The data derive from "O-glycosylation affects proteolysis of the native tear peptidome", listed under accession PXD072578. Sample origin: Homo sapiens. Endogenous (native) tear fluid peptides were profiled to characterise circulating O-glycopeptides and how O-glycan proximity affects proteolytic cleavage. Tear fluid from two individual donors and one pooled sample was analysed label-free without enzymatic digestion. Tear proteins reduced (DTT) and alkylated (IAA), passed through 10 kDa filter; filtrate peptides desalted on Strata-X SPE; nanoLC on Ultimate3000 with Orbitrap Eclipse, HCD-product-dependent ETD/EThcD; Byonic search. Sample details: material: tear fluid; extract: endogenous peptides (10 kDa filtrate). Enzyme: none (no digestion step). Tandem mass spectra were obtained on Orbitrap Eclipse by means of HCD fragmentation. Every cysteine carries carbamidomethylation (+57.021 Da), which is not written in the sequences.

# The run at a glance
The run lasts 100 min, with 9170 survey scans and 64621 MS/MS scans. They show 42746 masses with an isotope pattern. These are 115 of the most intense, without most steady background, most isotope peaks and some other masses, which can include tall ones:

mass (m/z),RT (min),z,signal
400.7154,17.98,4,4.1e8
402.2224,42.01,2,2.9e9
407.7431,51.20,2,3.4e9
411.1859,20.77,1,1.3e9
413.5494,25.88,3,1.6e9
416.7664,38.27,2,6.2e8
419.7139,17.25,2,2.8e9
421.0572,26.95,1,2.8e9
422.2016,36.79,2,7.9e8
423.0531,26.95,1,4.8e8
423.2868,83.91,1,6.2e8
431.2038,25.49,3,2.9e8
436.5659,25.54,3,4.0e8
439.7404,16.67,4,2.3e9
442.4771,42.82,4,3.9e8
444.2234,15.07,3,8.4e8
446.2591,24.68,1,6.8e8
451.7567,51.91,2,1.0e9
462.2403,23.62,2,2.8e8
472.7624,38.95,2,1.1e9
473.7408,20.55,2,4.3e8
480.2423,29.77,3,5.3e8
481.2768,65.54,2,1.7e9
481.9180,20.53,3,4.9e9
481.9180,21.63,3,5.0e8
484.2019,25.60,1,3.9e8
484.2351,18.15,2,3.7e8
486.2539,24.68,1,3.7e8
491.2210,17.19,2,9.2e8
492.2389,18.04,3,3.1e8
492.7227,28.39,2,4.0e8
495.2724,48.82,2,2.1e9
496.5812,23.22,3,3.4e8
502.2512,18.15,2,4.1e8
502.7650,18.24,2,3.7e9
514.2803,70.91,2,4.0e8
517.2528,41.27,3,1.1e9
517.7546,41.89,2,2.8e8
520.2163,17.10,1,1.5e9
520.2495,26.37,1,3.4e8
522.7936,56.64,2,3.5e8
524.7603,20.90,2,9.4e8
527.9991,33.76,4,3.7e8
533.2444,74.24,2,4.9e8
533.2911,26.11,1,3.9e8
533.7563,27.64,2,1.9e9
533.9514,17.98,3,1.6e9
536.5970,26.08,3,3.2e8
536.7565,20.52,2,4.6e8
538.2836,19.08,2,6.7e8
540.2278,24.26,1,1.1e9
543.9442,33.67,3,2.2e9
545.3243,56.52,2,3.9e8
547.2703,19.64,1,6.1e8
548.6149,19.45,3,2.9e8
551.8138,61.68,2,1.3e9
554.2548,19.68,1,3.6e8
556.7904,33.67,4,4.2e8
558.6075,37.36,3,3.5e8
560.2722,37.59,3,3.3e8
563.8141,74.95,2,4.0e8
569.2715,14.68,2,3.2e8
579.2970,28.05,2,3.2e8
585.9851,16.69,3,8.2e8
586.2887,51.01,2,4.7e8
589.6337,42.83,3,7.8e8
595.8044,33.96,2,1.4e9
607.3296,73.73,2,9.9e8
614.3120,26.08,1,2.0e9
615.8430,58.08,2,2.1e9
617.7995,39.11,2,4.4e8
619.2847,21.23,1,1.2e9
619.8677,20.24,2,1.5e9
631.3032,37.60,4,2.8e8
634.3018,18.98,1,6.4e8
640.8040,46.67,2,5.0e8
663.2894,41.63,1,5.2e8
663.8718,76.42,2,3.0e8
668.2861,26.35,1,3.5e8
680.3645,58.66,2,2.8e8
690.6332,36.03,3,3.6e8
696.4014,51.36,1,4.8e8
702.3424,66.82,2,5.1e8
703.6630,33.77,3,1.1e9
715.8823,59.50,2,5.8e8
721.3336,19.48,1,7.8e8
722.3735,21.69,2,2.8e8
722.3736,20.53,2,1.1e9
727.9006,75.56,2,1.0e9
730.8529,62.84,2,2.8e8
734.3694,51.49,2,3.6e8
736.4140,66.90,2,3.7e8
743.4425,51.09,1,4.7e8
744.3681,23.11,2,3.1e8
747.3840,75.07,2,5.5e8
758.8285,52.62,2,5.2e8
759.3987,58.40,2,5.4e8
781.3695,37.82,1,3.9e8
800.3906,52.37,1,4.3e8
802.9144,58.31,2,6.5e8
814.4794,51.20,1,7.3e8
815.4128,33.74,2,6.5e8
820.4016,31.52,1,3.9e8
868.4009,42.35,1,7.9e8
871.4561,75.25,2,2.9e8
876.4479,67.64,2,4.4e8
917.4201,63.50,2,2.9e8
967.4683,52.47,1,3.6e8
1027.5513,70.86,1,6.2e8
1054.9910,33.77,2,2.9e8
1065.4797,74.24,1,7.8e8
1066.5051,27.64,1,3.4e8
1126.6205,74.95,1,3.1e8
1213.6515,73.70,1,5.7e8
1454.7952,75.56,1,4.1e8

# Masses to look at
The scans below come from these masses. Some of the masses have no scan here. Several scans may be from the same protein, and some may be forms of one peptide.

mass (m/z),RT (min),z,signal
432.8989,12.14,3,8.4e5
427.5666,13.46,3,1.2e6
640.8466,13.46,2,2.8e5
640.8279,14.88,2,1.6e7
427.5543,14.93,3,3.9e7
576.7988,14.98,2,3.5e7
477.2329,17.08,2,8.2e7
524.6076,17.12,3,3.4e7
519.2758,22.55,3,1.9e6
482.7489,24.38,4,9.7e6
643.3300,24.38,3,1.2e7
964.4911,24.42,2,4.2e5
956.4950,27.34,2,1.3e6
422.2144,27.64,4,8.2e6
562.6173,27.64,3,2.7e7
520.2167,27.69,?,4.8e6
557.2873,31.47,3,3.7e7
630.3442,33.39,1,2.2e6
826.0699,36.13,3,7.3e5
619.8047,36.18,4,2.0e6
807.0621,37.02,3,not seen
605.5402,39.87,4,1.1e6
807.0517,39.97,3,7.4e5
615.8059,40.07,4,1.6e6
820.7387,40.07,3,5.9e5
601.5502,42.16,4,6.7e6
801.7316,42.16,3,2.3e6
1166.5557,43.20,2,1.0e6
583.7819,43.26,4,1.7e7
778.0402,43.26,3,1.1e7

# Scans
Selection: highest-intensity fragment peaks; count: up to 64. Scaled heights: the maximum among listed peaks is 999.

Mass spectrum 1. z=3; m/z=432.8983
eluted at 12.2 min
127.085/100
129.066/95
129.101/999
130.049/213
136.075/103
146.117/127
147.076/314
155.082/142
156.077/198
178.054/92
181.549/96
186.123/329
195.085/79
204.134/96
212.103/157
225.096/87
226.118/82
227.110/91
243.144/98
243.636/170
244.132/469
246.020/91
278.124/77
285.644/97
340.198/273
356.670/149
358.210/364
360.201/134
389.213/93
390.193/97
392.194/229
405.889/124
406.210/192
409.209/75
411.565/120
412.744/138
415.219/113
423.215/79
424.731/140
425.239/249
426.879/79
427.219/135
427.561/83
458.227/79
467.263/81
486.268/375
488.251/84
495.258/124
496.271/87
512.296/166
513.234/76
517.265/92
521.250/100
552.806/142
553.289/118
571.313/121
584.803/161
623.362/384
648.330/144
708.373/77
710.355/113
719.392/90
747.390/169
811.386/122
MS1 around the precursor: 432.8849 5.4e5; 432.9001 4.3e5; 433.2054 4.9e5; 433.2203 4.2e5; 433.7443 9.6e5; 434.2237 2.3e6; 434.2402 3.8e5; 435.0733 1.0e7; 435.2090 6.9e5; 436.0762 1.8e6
Candidate peptides:
  KAGKGM[Oxidation]HGGVPGGK, fairly confident
Protein: Extracellular glycoprotein lacritin (LACRT, Q9GZZ8)
Marked peaks:
204.134: y2
358.210: y4
571.313: y7
708.373: y8
584.803: y13^2+
392.194: b8^2+
129.101: y1-18
186.123: y2-18
243.144: y3-18
244.132: y3-17
340.198: y4-18
719.392: b8-64
411.565: precursor-64^3+
427.219: precursor-17^3+

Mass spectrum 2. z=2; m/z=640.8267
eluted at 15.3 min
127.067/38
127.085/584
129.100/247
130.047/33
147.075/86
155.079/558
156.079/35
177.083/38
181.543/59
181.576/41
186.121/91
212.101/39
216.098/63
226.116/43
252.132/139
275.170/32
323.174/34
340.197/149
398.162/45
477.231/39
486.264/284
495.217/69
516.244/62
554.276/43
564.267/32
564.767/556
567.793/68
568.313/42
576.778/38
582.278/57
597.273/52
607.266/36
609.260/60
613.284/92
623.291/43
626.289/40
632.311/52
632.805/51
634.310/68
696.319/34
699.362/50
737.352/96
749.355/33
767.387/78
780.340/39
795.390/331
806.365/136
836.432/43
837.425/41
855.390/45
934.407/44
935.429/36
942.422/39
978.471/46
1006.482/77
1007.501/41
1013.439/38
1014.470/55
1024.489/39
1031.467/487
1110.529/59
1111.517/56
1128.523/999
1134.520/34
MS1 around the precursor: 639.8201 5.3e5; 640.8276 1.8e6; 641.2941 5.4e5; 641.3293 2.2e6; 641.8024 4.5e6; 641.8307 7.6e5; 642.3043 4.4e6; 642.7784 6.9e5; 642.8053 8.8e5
Candidate peptides:
  AGKGMHGGVPGGKQ, confident
Protein: Extracellular glycoprotein lacritin (LACRT, Q9GZZ8)
Marked peaks:
147.075: y1
275.170: y2
486.264: y5
836.432: y9
1024.489: y11
582.278: b6
696.319: b8
795.390: b9
1006.482: b12
567.793: b13^2+
130.047: y1-17
564.267: b6-18
632.311: precursor-17^2+
Probably mixed in: GPPPQGDNKSQSA [z=2] - b2 155.079, b3 252.132, y6 634.310, y8 806.365, y10 1031.467, y11 1128.523

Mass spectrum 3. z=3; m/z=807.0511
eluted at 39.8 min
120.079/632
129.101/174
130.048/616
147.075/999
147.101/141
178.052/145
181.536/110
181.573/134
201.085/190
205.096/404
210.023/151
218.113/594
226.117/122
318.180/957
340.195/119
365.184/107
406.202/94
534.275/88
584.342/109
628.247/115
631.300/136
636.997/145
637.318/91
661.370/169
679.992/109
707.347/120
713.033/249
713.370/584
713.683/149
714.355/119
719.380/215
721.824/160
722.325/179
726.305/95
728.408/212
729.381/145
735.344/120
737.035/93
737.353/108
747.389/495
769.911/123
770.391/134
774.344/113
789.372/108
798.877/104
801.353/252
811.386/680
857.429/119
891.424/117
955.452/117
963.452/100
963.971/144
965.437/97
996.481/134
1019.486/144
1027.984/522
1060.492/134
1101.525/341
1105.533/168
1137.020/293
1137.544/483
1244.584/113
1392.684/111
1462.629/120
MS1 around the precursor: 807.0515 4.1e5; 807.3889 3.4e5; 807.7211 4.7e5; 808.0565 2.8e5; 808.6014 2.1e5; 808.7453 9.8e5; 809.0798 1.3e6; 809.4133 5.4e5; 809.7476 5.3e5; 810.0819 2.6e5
Candidate peptides:
  AGKGM[Oxidation]HGGVPGGKQFIENGSEFAQ, fairly confident
Protein: Extracellular glycoprotein lacritin (LACRT, Q9GZZ8)
Marked peaks:
147.075: y1
218.113: y2
365.184: y3
811.386: b9
406.202: b9^2+
713.370: b15^2+
769.911: b16^2+
891.424: b18^2+
963.452: b20^2+
1027.984: b21^2+
1101.525: b22^2+
1137.020: b23^2+
130.048: y1-17
201.085: y2-17
1137.544: y22-17^2+
120.079: b3-18^2+
534.275: b6-64
747.389: b9-64
631.300: b14-17^2+
1019.486: b21-17^2+
340.195: int(PGGK)

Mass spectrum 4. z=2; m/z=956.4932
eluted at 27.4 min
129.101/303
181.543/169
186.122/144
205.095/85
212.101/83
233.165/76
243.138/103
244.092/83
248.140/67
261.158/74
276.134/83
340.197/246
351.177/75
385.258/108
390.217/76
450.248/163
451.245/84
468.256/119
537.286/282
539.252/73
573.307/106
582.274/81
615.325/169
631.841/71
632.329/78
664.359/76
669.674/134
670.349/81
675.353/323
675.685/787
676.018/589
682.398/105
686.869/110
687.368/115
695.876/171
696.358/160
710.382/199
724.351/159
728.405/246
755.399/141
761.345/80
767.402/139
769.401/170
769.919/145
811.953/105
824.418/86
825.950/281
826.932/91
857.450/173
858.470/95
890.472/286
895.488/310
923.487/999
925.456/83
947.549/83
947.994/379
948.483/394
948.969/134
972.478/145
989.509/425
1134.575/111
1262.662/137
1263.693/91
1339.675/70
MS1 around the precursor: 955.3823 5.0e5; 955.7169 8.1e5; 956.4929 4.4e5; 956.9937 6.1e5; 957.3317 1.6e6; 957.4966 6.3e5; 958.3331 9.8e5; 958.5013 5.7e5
Candidate peptides:
  KAGKGMHGGVPGGKQFIEN, confident
Protein: Extracellular glycoprotein lacritin (LACRT, Q9GZZ8)
Marked peaks:
989.509: y9
1339.675: y13
670.349: y13^2+
385.258: b4
573.307: b6
710.382: b7
767.402: b8
824.418: b9
923.487: b10
1134.575: b13
1262.662: b14
631.841: b14^2+
695.876: b15^2+
769.401: b16^2+
825.950: b17^2+
890.472: b18^2+
244.092: y2-18
972.478: y9-17
686.869: b15-18^2+
687.368: b15-17^2+
895.488: a10
947.994: precursor-17^2+
212.101: int(PGG)
340.197: int(PGGK)
351.177: int(HGGV)
468.256: int(PGGKQ)
615.325: int(PGGKQF)

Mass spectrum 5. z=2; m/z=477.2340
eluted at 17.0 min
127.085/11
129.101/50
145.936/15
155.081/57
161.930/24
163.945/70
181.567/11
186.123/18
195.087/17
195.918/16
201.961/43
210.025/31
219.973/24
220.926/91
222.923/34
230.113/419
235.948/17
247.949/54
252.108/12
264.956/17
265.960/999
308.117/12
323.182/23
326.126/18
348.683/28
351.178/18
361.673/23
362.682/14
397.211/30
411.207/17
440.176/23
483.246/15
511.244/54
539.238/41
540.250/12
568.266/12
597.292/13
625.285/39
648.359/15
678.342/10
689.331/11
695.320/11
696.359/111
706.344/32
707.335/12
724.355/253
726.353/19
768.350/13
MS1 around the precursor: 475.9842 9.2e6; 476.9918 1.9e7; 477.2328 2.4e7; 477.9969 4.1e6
Candidate peptides:
  GKGMHGGVPGG, fairly confident
Protein: Extracellular glycoprotein lacritin (LACRT, Q9GZZ8)
Marked peaks:
230.113: y3
768.350: y9
186.123: b2
511.244: b5
568.266: b6
625.285: b7
724.355: b8
362.682: b8^2+
411.207: b9^2+
706.344: b8-18
707.335: b8-17
483.246: a5
597.292: a7
696.359: a8
252.108: int(HGG)
326.126: int(GMH)
351.178: int(HGGV)

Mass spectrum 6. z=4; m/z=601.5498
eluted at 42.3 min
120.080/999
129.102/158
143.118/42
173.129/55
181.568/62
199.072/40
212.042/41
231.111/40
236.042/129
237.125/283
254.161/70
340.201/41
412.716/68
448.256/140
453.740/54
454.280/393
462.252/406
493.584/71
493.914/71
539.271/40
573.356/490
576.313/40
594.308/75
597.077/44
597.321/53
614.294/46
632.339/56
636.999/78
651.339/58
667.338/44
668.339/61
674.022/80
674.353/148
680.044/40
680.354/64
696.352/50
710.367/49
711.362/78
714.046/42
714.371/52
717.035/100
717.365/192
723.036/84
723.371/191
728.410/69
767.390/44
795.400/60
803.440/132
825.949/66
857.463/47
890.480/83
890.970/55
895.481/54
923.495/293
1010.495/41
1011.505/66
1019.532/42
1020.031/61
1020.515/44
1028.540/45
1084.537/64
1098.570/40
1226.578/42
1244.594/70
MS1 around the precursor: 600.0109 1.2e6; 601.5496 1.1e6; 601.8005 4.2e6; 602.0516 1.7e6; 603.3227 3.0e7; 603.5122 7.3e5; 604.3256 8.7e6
Against scan 4, this peptide measures about 491.20 Da heavier. Shared peaks include scan 4's b10, b17^2+ and b18^2+.
Candidate peptides:
  KAGKGMHGGVPGGKQFIENGSEFA, fairly confident
Protein: Extracellular glycoprotein lacritin (LACRT, Q9GZZ8)
Marked peaks:
237.125: y2
412.716: b9^2+
923.495: b10
462.252: b10^2+
825.949: b17^2+
890.480: b18^2+
1019.532: b21^2+
723.036: b22^3+
120.080: b3-18^2+
453.740: b10-17^2+
340.201: int(PGGK)
723.371: b22^3+ 13C
1020.031: b21^2+ 13C

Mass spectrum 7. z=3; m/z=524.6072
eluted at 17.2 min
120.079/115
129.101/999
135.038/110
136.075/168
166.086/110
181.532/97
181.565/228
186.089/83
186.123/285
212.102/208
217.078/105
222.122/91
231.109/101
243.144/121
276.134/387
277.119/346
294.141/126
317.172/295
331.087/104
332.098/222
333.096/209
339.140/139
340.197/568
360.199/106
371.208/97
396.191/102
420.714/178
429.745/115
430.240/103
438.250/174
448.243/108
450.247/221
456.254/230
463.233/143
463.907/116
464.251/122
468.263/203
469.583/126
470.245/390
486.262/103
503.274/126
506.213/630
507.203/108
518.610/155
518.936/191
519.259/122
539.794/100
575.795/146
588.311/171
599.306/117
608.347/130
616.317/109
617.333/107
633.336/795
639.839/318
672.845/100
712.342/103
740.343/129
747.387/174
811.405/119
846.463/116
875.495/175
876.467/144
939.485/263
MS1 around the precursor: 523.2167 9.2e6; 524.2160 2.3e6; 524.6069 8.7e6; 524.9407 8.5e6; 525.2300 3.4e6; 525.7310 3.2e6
Candidate peptides:
  KAGKGM[Oxidation]HGGVPGGKQF, fairly confident
Protein: Extracellular glycoprotein lacritin (LACRT, Q9GZZ8)
Marked peaks:
166.086: y1
294.141: y2
633.336: y6
317.172: y6^2+
846.463: y9
420.714: b9^2+
939.485: b10
470.245: b10^2+
575.795: b13^2+
639.839: b14^2+
276.134: y2-18
277.119: y2-17
519.259: y5-17
616.317: y6-17
120.079: b3-18^2+
503.274: precursor-64^3+
518.610: precursor-18^3+
518.936: precursor-17^3+
212.102: int(PGG)
243.144: int(GKG)
340.197: int(PGGK)
371.208: int(GGKQ)

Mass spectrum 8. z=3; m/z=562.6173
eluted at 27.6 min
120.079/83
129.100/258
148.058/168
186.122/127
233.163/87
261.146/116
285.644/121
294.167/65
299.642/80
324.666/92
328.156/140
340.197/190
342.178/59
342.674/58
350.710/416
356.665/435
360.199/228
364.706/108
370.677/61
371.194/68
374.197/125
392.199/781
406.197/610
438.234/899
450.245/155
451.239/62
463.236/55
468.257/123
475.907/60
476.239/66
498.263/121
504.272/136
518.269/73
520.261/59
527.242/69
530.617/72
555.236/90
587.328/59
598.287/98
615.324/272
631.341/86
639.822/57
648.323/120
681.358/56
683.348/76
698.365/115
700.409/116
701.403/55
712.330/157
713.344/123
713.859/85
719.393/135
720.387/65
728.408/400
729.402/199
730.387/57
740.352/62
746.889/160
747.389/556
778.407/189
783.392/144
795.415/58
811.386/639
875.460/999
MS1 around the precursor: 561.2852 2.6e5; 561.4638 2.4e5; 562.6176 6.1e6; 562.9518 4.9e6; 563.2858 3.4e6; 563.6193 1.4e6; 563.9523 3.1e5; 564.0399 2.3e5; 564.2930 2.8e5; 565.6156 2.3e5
Candidate peptides:
  AGKGM[Oxidation]HGGVPGGKQFIE, confident
Protein: Extracellular glycoprotein lacritin (LACRT, Q9GZZ8)
Marked peaks:
148.058: y1
261.146: y2
778.407: y7
875.460: y8
438.234: y8^2+
598.287: b6
299.642: b6^2+
328.156: b7^2+
712.330: b8
356.665: b8^2+
811.386: b9
406.197: b9^2+
639.822: b14^2+
713.344: b15^2+
518.269: y4-18
120.079: b3-18^2+
648.323: b8-64
747.389: b9-64
783.392: a9
186.122: int(GK)
340.197: int(PGGK)
468.257: int(PGGKQ)
615.324: int(PGGKQF)

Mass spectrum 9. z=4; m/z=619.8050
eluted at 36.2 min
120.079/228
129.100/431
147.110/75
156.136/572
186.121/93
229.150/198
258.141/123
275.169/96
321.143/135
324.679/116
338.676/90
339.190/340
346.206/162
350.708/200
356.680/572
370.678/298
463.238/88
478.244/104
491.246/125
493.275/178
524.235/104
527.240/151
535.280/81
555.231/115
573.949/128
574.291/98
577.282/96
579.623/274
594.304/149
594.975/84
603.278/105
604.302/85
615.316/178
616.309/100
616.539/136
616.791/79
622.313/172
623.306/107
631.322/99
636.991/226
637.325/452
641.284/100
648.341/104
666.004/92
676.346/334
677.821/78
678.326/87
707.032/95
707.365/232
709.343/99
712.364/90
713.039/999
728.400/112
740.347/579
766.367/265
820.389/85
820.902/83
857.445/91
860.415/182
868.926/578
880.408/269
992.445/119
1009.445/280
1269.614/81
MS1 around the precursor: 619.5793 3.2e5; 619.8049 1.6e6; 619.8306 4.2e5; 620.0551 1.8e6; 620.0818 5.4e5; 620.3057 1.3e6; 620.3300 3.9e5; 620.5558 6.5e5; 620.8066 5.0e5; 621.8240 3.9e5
Candidate peptides:
  GKGM[Oxidation]HGGVPGGKQFIENGSEFAQK, confident
Protein: Extracellular glycoprotein lacritin (LACRT, Q9GZZ8)
Marked peaks:
147.110: y1
275.169: y2
346.206: y3
493.275: y4
622.313: y5
709.343: y6
766.367: y7
880.408: y8
1009.445: y9
1269.614: y11
868.926: y16^2+
579.623: y16^3+
186.121: b2
527.240: b5
641.284: b7
321.143: b7^2+
740.347: b8
370.678: b8^2+
604.302: b13^2+
677.821: b14^2+
129.100: y1-18
258.141: y2-17
992.445: y9-17
860.415: y16-17^2+
463.238: b5-64
577.282: b7-64
676.346: b8-64
820.389: b9-17
615.316: int(PGGKQF)
120.079: imm(F)
678.326: b14^2+ 13C

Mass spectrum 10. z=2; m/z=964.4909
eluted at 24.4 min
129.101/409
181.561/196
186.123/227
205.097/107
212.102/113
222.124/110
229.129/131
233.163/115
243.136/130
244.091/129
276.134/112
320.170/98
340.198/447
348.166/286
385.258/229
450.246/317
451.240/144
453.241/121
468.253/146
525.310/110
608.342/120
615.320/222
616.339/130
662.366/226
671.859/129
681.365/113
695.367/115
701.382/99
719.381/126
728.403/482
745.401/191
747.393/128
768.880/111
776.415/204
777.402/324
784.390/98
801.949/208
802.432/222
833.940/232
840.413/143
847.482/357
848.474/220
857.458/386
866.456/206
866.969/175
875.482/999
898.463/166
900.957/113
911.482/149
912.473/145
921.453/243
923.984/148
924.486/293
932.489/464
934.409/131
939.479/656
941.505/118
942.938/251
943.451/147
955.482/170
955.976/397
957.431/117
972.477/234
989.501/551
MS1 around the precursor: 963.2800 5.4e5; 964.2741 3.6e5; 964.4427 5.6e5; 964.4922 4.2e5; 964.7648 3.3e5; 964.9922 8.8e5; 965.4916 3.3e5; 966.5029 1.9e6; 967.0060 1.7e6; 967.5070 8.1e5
Compared with scan 4, this peptide measures about 16.00 Da heavier. Shared peaks include that scan's b4 and y9. Shifted by that mass, divided by the ion's charge: that scan's b9 to 840.413, b10 to 939.479, b16^2+ to 777.402, b17^2+ to 833.940, b18^2+ to 898.463.
Candidate peptides:
  KAGKGM[Oxidation]HGGVPGGKQFIEN, fairly confident
Protein: Extracellular glycoprotein lacritin (LACRT, Q9GZZ8)
Marked peaks:
989.501: y9
385.258: b4
840.413: b9
939.479: b10
777.402: b16^2+
833.940: b17^2+
898.463: b18^2+
244.091: y2-18
972.477: y9-17
525.310: b6-64
662.366: b7-64
776.415: b9-64
875.482: b10-64
768.880: b16-17^2+
911.482: a10
932.489: precursor-64^2+
955.482: precursor-18^2+
955.976: precursor-17^2+
212.102: int(PGG)
340.198: int(PGGK)
468.253: int(PGGKQ)
615.320: int(PGGKQF)

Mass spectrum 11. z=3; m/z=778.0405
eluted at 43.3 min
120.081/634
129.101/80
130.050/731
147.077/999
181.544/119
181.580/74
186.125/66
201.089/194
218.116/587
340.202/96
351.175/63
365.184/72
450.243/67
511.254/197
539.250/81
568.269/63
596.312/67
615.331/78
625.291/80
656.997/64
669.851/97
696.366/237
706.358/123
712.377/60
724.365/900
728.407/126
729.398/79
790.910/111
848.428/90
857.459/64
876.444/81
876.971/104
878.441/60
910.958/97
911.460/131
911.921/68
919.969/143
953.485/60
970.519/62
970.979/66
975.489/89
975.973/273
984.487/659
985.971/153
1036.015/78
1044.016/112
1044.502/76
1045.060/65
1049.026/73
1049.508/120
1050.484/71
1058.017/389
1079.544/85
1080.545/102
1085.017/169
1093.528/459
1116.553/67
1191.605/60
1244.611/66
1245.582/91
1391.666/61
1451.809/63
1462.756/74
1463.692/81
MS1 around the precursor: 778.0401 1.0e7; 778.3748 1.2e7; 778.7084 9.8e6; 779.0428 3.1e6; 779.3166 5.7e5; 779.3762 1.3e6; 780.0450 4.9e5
Against scan 5, this peptide measures about 1378.65 Da heavier. Shared peaks include scan 5's b2, b5, b6, b7 and b8.
Candidate peptides:
  GKGMHGGVPGGKQFIENGSEFAQ, confident
Protein: Extracellular glycoprotein lacritin (LACRT, Q9GZZ8)
Marked peaks:
147.077: y1
218.116: y2
365.184: y3
911.460: y18^2+
186.125: b2
511.254: b5
568.269: b6
625.291: b7
724.365: b8
878.441: b10
1191.605: b13
596.312: b13^2+
669.851: b14^2+
790.910: b16^2+
876.444: b18^2+
919.969: b19^2+
984.487: b20^2+
1058.017: b21^2+
1093.528: b22^2+
130.050: y1-17
201.089: y2-17
970.979: y19-18^2+
706.358: b8-18
910.958: b19-18^2+
975.489: b20-18^2+
975.973: b20-17^2+
1049.026: b21-18^2+
1049.508: b21-17^2+
1085.017: b22-17^2+
696.366: a8
340.202: int(PGGK)
615.331: int(PGGKQF)
120.081: imm(F)

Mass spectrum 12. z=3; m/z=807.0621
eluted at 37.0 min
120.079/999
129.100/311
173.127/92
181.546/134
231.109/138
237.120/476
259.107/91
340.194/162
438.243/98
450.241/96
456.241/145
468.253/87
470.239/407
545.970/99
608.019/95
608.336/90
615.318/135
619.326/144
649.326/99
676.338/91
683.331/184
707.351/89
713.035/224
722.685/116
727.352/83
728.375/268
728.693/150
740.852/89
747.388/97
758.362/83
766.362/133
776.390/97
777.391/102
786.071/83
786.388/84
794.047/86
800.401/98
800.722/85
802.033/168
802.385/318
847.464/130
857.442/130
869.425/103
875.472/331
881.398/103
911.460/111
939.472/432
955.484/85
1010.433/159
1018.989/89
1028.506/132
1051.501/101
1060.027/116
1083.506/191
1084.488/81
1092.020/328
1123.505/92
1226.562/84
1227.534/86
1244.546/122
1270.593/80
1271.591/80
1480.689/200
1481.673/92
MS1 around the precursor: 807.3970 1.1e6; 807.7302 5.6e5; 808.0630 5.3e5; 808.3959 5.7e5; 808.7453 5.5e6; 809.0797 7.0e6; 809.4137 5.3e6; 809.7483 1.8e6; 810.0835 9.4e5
Against scan 6, this peptide measures about 15.99 Da heavier. The peaks in common include that scan's y2. Moved by the same mass, divided by the ion's charge: scan 6's b10 to 939.472, b10^2+ to 470.239.
Candidate peptides:
  KAGKGM[Oxidation]HGGVPGGKQFIENGSEFA, tentative
Protein: Extracellular glycoprotein lacritin (LACRT, Q9GZZ8), if the peptide is right
Marked peaks:
237.120: y2
1480.689: y14
740.852: y14^2+
939.472: b10
470.239: b10^2+
777.391: b16^2+
955.484: b19^2+
1092.020: b22^2+
1123.505: y10-18
120.079: b3-18^2+
766.362: b8-17
875.472: b10-64
1018.989: b21-17^2+
1083.506: b22-17^2+
340.194: int(PGGK)
468.253: int(PGGKQ)
615.318: int(PGGKQF)

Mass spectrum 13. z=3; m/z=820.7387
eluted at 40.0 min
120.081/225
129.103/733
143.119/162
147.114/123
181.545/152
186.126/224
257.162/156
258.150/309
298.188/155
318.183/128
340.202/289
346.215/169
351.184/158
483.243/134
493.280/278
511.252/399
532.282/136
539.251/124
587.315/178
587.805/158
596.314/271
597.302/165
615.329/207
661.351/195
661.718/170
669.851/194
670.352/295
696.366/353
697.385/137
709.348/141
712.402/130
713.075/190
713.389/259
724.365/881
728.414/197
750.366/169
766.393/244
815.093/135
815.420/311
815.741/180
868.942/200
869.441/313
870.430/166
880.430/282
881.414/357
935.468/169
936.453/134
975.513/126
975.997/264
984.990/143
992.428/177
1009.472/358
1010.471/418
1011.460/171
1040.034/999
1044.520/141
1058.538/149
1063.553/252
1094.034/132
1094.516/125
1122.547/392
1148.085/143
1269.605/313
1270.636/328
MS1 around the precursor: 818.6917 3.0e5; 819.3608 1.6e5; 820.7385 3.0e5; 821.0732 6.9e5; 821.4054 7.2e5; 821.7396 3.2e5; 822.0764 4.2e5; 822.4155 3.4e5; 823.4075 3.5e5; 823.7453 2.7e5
Relative to scan 9, the neutral mass is about 16.00 Da lighter. Recurring here: that scan's b2, y1, y3, y4, y6, y11 and y16^2+. Shifted by that mass, divided by the ion's charge: that scan's b5 to 511.252, b8 to 724.365, b13^2+ to 596.314.
Candidate peptides:
  GKGMHGGVPGGKQFIENGSEFAQK, confident
Protein: Extracellular glycoprotein lacritin (LACRT, Q9GZZ8)
Marked peaks:
147.114: y1
346.215: y3
493.280: y4
709.348: y6
766.393: y7
880.430: y8
1009.472: y9
1122.547: y10
1269.605: y11
868.942: y16^2+
975.513: y19^2+
186.126: b2
511.252: b5
724.365: b8
935.468: b11
1063.553: b12
532.282: b12^2+
596.314: b13^2+
669.851: b14^2+
129.103: y1-18
257.162: y2-18
258.150: y2-17
992.428: y9-17
587.315: b13-18^2+
587.805: b13-17^2+
696.366: a8
340.202: int(PGGK)
351.184: int(HGGV)
615.329: int(PGGKQF)
120.081: imm(F)
670.352: b14^2+ 13C
869.441: y16^2+ 13C
1010.471: y9 13C

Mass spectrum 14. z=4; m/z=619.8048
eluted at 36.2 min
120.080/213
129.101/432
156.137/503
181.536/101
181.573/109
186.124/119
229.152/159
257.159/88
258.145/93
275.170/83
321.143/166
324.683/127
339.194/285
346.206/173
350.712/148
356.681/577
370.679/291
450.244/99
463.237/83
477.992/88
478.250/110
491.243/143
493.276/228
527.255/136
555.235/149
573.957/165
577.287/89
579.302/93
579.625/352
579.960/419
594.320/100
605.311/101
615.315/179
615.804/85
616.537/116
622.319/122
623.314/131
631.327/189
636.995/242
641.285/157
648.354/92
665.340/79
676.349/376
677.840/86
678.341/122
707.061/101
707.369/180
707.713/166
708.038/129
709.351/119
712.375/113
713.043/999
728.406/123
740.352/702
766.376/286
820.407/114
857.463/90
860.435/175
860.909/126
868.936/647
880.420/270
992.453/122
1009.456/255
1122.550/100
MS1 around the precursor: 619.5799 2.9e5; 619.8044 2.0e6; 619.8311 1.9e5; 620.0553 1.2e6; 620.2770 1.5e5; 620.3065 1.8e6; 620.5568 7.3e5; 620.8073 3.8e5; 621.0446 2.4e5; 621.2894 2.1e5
Same precursor as scan 9 and at about the same time. Shared peaks include scan 9's y4, y5, y6, y7, y8, y9, y16^2+ and y16^3+.
Candidate peptides:
  GKGM[Oxidation]HGGVPGGKQFIENGSEFAQK, confident
Protein: Extracellular glycoprotein lacritin (LACRT, Q9GZZ8)
Marked peaks:
275.170: y2
346.206: y3
493.276: y4
622.319: y5
709.351: y6
766.376: y7
880.420: y8
1009.456: y9
1122.550: y10
820.407: y15^2+
868.936: y16^2+
579.625: y16^3+
186.124: b2
641.285: b7
321.143: b7^2+
740.352: b8
370.679: b8^2+
677.840: b14^2+
992.453: b20^2+
129.101: y1-18
257.159: y2-18
258.145: y2-17
860.435: y16-17^2+
577.287: b7-64
676.349: b8-64
615.315: precursor-18^4+
120.080: imm(F)
579.960: y16^3+ 13C
678.341: b14^2+ 13C

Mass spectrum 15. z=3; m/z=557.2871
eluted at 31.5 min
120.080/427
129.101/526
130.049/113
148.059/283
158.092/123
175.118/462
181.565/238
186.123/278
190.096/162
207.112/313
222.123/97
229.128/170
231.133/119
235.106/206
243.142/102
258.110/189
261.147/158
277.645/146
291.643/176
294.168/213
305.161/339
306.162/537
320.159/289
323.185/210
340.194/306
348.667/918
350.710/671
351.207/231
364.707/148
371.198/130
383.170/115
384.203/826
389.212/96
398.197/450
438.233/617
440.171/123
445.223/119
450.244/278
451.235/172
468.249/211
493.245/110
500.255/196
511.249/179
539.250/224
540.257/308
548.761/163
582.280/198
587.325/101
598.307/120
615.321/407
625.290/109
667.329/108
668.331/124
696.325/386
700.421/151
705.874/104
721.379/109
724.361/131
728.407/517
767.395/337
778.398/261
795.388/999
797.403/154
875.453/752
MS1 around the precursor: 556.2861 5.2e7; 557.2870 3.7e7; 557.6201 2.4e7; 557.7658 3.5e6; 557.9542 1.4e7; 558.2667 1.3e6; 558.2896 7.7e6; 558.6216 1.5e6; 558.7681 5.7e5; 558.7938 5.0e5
Relative to scan 8, this peptide measures about 15.99 Da lighter. Recurring here: scan 8's y1, y2, y7, y8 and y8^2+. Shifted by that mass, divided by the ion's charge: scan 8's b6^2+ to 291.643, b7^2+ to 320.159, b8 to 696.325, b8^2+ to 348.667, b9 to 795.388.
Candidate peptides:
  AGKGMHGGVPGGKQFIE, confident
Protein: Extracellular glycoprotein lacritin (LACRT, Q9GZZ8)
Marked peaks:
148.059: y1
261.147: y2
721.379: y6
778.398: y7
875.453: y8
438.233: y8^2+
445.223: b5
582.280: b6
291.643: b6^2+
320.159: b7^2+
696.325: b8
348.667: b8^2+
795.388: b9
398.197: b9^2+
130.049: y1-18
120.080: b3-18^2+
668.331: a8
767.395: a9
243.142: int(GKG)
340.194: int(PGGK)
615.321: int(PGGKQF)

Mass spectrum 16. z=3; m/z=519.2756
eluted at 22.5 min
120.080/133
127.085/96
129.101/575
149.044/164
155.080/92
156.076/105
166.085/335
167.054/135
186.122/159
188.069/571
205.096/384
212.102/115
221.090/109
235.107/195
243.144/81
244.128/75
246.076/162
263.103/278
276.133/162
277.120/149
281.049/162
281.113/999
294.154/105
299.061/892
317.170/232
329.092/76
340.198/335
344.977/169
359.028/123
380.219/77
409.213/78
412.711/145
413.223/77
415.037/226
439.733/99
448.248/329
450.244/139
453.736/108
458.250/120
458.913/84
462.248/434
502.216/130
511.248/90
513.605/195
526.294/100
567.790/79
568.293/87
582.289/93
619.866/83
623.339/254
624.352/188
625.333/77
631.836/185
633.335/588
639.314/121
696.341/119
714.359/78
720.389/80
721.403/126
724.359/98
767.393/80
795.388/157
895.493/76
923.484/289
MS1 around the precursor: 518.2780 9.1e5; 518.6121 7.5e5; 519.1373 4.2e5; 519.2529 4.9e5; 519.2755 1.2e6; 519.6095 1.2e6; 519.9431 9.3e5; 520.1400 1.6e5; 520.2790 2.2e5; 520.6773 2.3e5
Relative to scan 7, this peptide measures about 15.99 Da lighter. The peaks in common include scan 7's y1, y6 and y6^2+. Shifted by that mass, divided by the ion's charge: scan 7's b9^2+ to 412.711, b10 to 923.484, b10^2+ to 462.248, b13^2+ to 567.790, b14^2+ to 631.836.
Candidate peptides:
  KAGKGMHGGVPGGKQF, fairly confident
Protein: Extracellular glycoprotein lacritin (LACRT, Q9GZZ8)
Marked peaks:
166.085: y1
633.335: y6
317.170: y6^2+
714.359: y15^2+
767.393: b8
412.711: b9^2+
923.484: b10
462.248: b10^2+
567.790: b13^2+
631.836: b14^2+
276.133: y2-18
277.120: y2-17
120.080: b3-18^2+
453.736: b10-17^2+
895.493: a10
513.605: precursor-17^3+
212.102: int(PGG)
243.144: int(GKG)
340.198: int(PGGK)
568.293: b13^2+ 13C

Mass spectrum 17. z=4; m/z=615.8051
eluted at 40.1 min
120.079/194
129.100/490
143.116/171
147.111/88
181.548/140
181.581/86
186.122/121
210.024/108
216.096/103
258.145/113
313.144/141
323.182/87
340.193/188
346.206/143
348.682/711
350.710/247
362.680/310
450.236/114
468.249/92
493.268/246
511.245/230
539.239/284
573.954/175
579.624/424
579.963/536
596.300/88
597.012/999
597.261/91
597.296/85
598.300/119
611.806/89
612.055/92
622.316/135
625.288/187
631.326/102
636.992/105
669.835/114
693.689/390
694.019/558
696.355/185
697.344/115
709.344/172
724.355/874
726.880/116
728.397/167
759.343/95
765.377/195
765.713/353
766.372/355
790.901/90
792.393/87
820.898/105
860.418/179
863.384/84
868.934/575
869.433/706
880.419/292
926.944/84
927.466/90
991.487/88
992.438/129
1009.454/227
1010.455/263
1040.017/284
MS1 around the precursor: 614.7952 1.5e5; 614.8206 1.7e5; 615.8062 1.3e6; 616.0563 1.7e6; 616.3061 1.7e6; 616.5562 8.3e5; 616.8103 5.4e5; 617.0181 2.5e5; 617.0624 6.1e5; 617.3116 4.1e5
The same neutral mass as scan 13, in a different charge state and at about the same time. The peaks in common include that scan's b14^2+, y1, y3, y4, y6, y8, y9 and y16^2+.
Candidate peptides:
  GKGMHGGVPGGKQFIENGSEFAQK, confident
Protein: Extracellular glycoprotein lacritin (LACRT, Q9GZZ8)
Marked peaks:
147.111: y1
346.206: y3
493.268: y4
622.316: y5
709.344: y6
766.372: y7
880.419: y8
1009.454: y9
868.934: y16^2+
579.624: y16^3+
696.355: y20^3+
186.122: b2
511.245: b5
625.288: b7
313.144: b7^2+
724.355: b8
362.680: b8^2+
596.300: b13^2+
669.835: b14^2+
790.901: b16^2+
129.100: y1-18
258.145: y2-17
863.384: y8-17
992.438: y9-17
860.418: b10-18
120.079: imm(F)
579.963: y16^3+ 13C
869.433: y16^2+ 13C
1010.455: y9 13C

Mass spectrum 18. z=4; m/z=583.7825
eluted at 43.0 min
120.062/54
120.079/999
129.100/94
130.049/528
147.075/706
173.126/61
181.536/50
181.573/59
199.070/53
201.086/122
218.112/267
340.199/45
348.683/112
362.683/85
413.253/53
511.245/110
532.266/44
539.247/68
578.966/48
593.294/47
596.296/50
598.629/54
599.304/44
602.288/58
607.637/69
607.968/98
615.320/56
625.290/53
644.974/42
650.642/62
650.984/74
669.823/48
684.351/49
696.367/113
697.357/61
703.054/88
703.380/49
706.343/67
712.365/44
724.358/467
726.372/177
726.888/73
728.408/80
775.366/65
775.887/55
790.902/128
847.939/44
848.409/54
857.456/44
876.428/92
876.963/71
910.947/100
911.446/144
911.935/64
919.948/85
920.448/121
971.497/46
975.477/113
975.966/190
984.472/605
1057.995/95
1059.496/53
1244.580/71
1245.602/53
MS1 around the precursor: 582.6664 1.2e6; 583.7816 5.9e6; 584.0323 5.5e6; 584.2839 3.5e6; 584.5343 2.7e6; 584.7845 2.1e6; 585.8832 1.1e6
Same neutral mass as scan 11, at another charge and at about the same time. Shared peaks include that scan's b16^2+, b18^2+, b19^2+, b20^2+, b21^2+, y1, y2 and y18^2+.
Candidate peptides:
  GKGMHGGVPGGKQFIENGSEFAQ, confident
Protein: Extracellular glycoprotein lacritin (LACRT, Q9GZZ8)
Marked peaks:
147.075: y1
218.112: y2
911.446: y18^2+
511.245: b5
625.290: b7
724.358: b8
362.683: b8^2+
596.296: b13^2+
726.372: b15^2+
790.902: b16^2+
847.939: b17^2+
876.428: b18^2+
919.948: b19^2+
984.472: b20^2+
1057.995: b21^2+
130.049: y1-17
201.086: y2-17
706.343: b8-18
910.947: b19-18^2+
975.477: b20-18^2+
975.966: b20-17^2+
340.199: int(PGGK)
615.320: int(PGGKQF)
120.079: imm(F)
920.448: b19^2+ 13C

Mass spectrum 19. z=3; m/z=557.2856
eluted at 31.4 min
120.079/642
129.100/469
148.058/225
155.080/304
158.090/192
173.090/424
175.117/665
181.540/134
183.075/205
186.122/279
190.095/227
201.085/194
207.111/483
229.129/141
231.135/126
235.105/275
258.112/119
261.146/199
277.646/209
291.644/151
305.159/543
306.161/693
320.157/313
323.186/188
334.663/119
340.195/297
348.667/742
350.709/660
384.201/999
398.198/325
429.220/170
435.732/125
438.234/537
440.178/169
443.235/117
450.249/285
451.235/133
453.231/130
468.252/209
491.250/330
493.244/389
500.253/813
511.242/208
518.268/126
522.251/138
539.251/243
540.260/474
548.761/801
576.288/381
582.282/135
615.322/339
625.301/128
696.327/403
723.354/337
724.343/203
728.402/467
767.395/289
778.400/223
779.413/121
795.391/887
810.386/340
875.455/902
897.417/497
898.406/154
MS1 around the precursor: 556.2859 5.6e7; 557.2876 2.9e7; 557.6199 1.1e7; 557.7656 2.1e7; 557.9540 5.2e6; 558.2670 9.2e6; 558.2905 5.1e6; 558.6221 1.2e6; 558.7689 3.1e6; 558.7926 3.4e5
The same precursor as scan 15 and at about the same time. Recurring here: scan 15's b8^2+, b9, b9^2+, y1, y2, y7, y8 and y8^2+.
Candidate peptides:
  AGKGMHGGVPGGKQFIE, fairly confident
Protein: Extracellular glycoprotein lacritin (LACRT, Q9GZZ8)
Marked peaks:
148.058: y1
261.146: y2
778.400: y7
875.455: y8
438.234: y8^2+
582.282: b6
291.644: b6^2+
320.157: b7^2+
696.327: b8
348.667: b8^2+
795.391: b9
398.198: b9^2+
518.268: y4-18
120.079: b3-18^2+
767.395: a9
340.195: int(PGGK)
468.252: int(PGGKQ)
615.322: int(PGGKQF)

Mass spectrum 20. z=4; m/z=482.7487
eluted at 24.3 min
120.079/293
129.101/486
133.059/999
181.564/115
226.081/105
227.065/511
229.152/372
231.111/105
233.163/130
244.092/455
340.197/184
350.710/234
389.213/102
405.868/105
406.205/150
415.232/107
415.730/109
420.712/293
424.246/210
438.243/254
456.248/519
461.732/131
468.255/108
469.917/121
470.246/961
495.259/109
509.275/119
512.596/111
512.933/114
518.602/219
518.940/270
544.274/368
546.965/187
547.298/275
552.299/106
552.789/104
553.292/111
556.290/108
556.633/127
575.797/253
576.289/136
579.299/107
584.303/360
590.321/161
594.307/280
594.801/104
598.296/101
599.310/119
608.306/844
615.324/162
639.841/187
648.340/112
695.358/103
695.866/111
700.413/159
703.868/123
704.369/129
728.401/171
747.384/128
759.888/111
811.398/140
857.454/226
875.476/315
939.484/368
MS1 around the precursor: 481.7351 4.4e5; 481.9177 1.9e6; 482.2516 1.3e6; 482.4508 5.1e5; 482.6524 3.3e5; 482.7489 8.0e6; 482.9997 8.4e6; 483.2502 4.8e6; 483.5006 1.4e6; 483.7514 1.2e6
Compared with scan 4, the neutral mass is about 15.99 Da heavier. Shifted by that mass, divided by the ion's charge: that scan's b10 to 939.484, b14^2+ to 639.841, b15^2+ to 703.868.
Candidate peptides:
  KAGKGM[Oxidation]HGGVPGGKQFIEN, fairly confident
Protein: Extracellular glycoprotein lacritin (LACRT, Q9GZZ8)
Marked peaks:
133.059: y1
495.259: y9^2+
420.712: b9^2+
939.484: b10
470.246: b10^2+
575.797: b13^2+
639.841: b14^2+
703.868: b15^2+
518.602: b16^3+
556.290: b17^3+
599.310: b18^3+
244.092: y2-18
120.079: b3-18^2+
461.732: b10-17^2+
695.358: b15-17^2+
340.197: int(PGGK)
468.255: int(PGGKQ)
615.324: int(PGGKQF)
518.940: b16^3+ 13C
695.866: b15-17^2+ 13C
704.369: b15^2+ 13C

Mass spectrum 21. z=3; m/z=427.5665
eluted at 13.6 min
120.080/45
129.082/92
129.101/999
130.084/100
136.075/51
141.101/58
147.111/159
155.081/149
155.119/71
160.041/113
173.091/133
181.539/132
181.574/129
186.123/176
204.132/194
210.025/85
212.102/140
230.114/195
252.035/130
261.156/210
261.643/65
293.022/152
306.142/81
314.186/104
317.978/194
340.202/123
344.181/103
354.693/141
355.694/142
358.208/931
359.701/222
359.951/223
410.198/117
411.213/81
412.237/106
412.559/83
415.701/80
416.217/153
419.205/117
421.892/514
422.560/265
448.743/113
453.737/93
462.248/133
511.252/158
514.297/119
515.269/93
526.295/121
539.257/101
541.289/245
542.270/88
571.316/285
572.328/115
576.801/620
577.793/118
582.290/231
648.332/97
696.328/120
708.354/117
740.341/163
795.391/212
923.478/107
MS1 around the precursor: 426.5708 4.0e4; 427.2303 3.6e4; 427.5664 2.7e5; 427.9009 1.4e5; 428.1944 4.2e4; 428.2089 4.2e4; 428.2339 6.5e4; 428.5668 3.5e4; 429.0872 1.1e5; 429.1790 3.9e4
Compared with scan 1, the neutral mass is about 16.00 Da lighter. Shared peaks include scan 1's y2, y4 and y7. Shifted by that mass, divided by the ion's charge: scan 1's y13^2+ to 576.801.
Candidate peptides:
  KAGKGMHGGVPGGK, confident
Protein: Extracellular glycoprotein lacritin (LACRT, Q9GZZ8)
Marked peaks:
147.111: y1
204.132: y2
261.156: y3
358.208: y4
514.297: y6
571.316: y7
354.693: y8^2+
541.289: y12^2+
576.801: y13^2+
129.082: b3^2+
355.694: b7^2+
923.478: b10
462.248: b10^2+
129.101: y1-18
130.084: y1-17
186.123: y2-18
120.080: b3-18^2+
453.737: b10-17^2+
421.892: precursor-17^3+
212.102: int(PGG)

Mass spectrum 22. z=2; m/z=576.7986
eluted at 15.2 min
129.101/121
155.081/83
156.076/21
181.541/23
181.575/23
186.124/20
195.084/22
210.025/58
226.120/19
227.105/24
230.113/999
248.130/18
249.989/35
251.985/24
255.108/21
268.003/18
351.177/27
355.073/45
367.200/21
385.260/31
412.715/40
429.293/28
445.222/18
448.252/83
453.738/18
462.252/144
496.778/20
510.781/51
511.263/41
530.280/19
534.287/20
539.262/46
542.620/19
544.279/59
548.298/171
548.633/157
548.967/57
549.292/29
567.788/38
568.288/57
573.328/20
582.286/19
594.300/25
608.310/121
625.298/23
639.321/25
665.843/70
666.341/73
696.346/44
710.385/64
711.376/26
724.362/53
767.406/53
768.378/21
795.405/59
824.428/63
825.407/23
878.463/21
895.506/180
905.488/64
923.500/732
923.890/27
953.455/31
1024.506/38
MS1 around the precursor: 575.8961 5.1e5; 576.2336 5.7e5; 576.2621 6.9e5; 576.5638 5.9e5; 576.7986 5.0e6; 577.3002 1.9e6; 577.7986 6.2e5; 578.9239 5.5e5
Compared with scan 5, this peptide measures about 199.13 Da heavier. The peaks in common include that scan's y3. Shifted by that mass: that scan's b2 to 385.260 (b4 here), b5 to 710.385 (b7 here), b6 to 767.406 (b8 here), b7 to 824.428 (b9 here), b8 to 923.500 (b10 here).
Candidate peptides:
  KAGKGMHGGVPGG, confident
Protein: Extracellular glycoprotein lacritin (LACRT, Q9GZZ8)
Marked peaks:
230.113: y3
953.455: y11
1024.506: y12
385.260: b4
573.328: b6
710.385: b7
767.406: b8
824.428: b9
412.715: b9^2+
923.500: b10
462.252: b10^2+
510.781: b11^2+
905.488: b10-18
453.738: b10-17^2+
530.280: b12-18^2+
895.506: a10
568.288: precursor-17^2+
186.124: int(GK)

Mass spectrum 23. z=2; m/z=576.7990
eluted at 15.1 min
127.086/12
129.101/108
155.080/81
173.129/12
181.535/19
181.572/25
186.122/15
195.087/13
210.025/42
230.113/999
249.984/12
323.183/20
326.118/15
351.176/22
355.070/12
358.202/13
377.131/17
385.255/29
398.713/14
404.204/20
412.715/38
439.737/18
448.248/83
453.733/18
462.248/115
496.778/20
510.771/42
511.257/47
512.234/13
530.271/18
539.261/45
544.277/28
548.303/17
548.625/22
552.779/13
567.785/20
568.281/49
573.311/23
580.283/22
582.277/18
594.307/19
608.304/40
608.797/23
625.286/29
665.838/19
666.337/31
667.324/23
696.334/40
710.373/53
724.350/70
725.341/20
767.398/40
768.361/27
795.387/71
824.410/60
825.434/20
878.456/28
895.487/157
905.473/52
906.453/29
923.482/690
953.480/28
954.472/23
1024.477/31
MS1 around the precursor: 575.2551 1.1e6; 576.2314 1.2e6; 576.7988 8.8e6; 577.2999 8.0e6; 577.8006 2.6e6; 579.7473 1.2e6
Same precursor as scan 22 and at about the same time. The peaks in common include scan 22's b7, b8, b9, b9^2+, b10, b10^2+, b11^2+ and y3.
Candidate peptides:
  KAGKGMHGGVPGG, confident
Protein: Extracellular glycoprotein lacritin (LACRT, Q9GZZ8)
Marked peaks:
230.113: y3
580.283: y7
768.361: y9
953.480: y11
385.255: b4
573.311: b6
710.373: b7
767.398: b8
824.410: b9
412.715: b9^2+
923.482: b10
462.248: b10^2+
510.771: b11^2+
404.204: b9-17^2+
905.473: b10-18
906.453: b10-17
453.733: b10-17^2+
530.271: b12-18^2+
895.487: a10
567.785: precursor-18^2+
568.281: precursor-17^2+
127.086: int(PG-28)
155.080: int(PG)
186.122: int(GK)
195.087: int(HG)
351.176: int(HGGV)

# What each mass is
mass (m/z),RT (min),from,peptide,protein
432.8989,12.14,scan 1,KAGKGM[Oxidation]HGGVPGGK,LACRT
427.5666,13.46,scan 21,KAGKGMHGGVPGGK,LACRT
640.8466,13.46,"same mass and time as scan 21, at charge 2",KAGKGMHGGVPGGK,LACRT
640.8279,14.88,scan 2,AGKGMHGGVPGGKQ,LACRT
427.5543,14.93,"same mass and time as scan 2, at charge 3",AGKGMHGGVPGGKQ,LACRT
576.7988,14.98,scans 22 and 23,KAGKGMHGGVPGG,LACRT
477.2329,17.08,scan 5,GKGMHGGVPGG,LACRT
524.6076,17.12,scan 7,KAGKGM[Oxidation]HGGVPGGKQF,LACRT
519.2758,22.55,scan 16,KAGKGMHGGVPGGKQF,LACRT
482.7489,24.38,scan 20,KAGKGM[Oxidation]HGGVPGGKQFIEN,LACRT
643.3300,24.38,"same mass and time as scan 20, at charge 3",KAGKGM[Oxidation]HGGVPGGKQFIEN,LACRT
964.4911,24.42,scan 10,KAGKGM[Oxidation]HGGVPGGKQFIEN,LACRT
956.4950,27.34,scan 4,KAGKGMHGGVPGGKQFIEN,LACRT
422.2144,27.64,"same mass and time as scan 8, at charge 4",AGKGM[Oxidation]HGGVPGGKQFIE,LACRT
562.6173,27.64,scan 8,AGKGM[Oxidation]HGGVPGGKQFIE,LACRT
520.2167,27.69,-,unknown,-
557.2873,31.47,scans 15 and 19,AGKGMHGGVPGGKQFIE,LACRT
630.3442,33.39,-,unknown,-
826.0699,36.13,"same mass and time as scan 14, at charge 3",GKGM[Oxidation]HGGVPGGKQFIENGSEFAQK,LACRT
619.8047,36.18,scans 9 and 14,GKGM[Oxidation]HGGVPGGKQFIENGSEFAQK,LACRT
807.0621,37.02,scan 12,KAGKGM[Oxidation]HGGVPGGKQFIENGSEFA (uncertain),"LACRT, if the peptide is right"
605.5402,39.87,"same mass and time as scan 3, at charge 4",AGKGM[Oxidation]HGGVPGGKQFIENGSEFAQ,LACRT
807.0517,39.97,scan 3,AGKGM[Oxidation]HGGVPGGKQFIENGSEFAQ,LACRT
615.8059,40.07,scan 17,GKGMHGGVPGGKQFIENGSEFAQK,LACRT
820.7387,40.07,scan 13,GKGMHGGVPGGKQFIENGSEFAQK,LACRT
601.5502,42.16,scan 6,KAGKGMHGGVPGGKQFIENGSEFA,LACRT
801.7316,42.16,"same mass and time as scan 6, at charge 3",KAGKGMHGGVPGGKQFIENGSEFA,LACRT
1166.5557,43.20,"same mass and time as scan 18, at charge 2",GKGMHGGVPGGKQFIENGSEFAQ,LACRT
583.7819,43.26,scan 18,GKGMHGGVPGGKQFIENGSEFAQ,LACRT
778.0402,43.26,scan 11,GKGMHGGVPGGKQFIENGSEFAQ,LACRT

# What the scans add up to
- Scans 1, 2, 3, 4, 5, 6, 7, 8, 9, 10, 11, 13, 14, 15, 16, 17, 18, 19, 20, 21, 22 and 23: 11 peptides of Extracellular glycoprotein lacritin (LACRT, Q9GZZ8). These scans cover residues 101-126 of its 138 residues. Scan 12 may belong here too.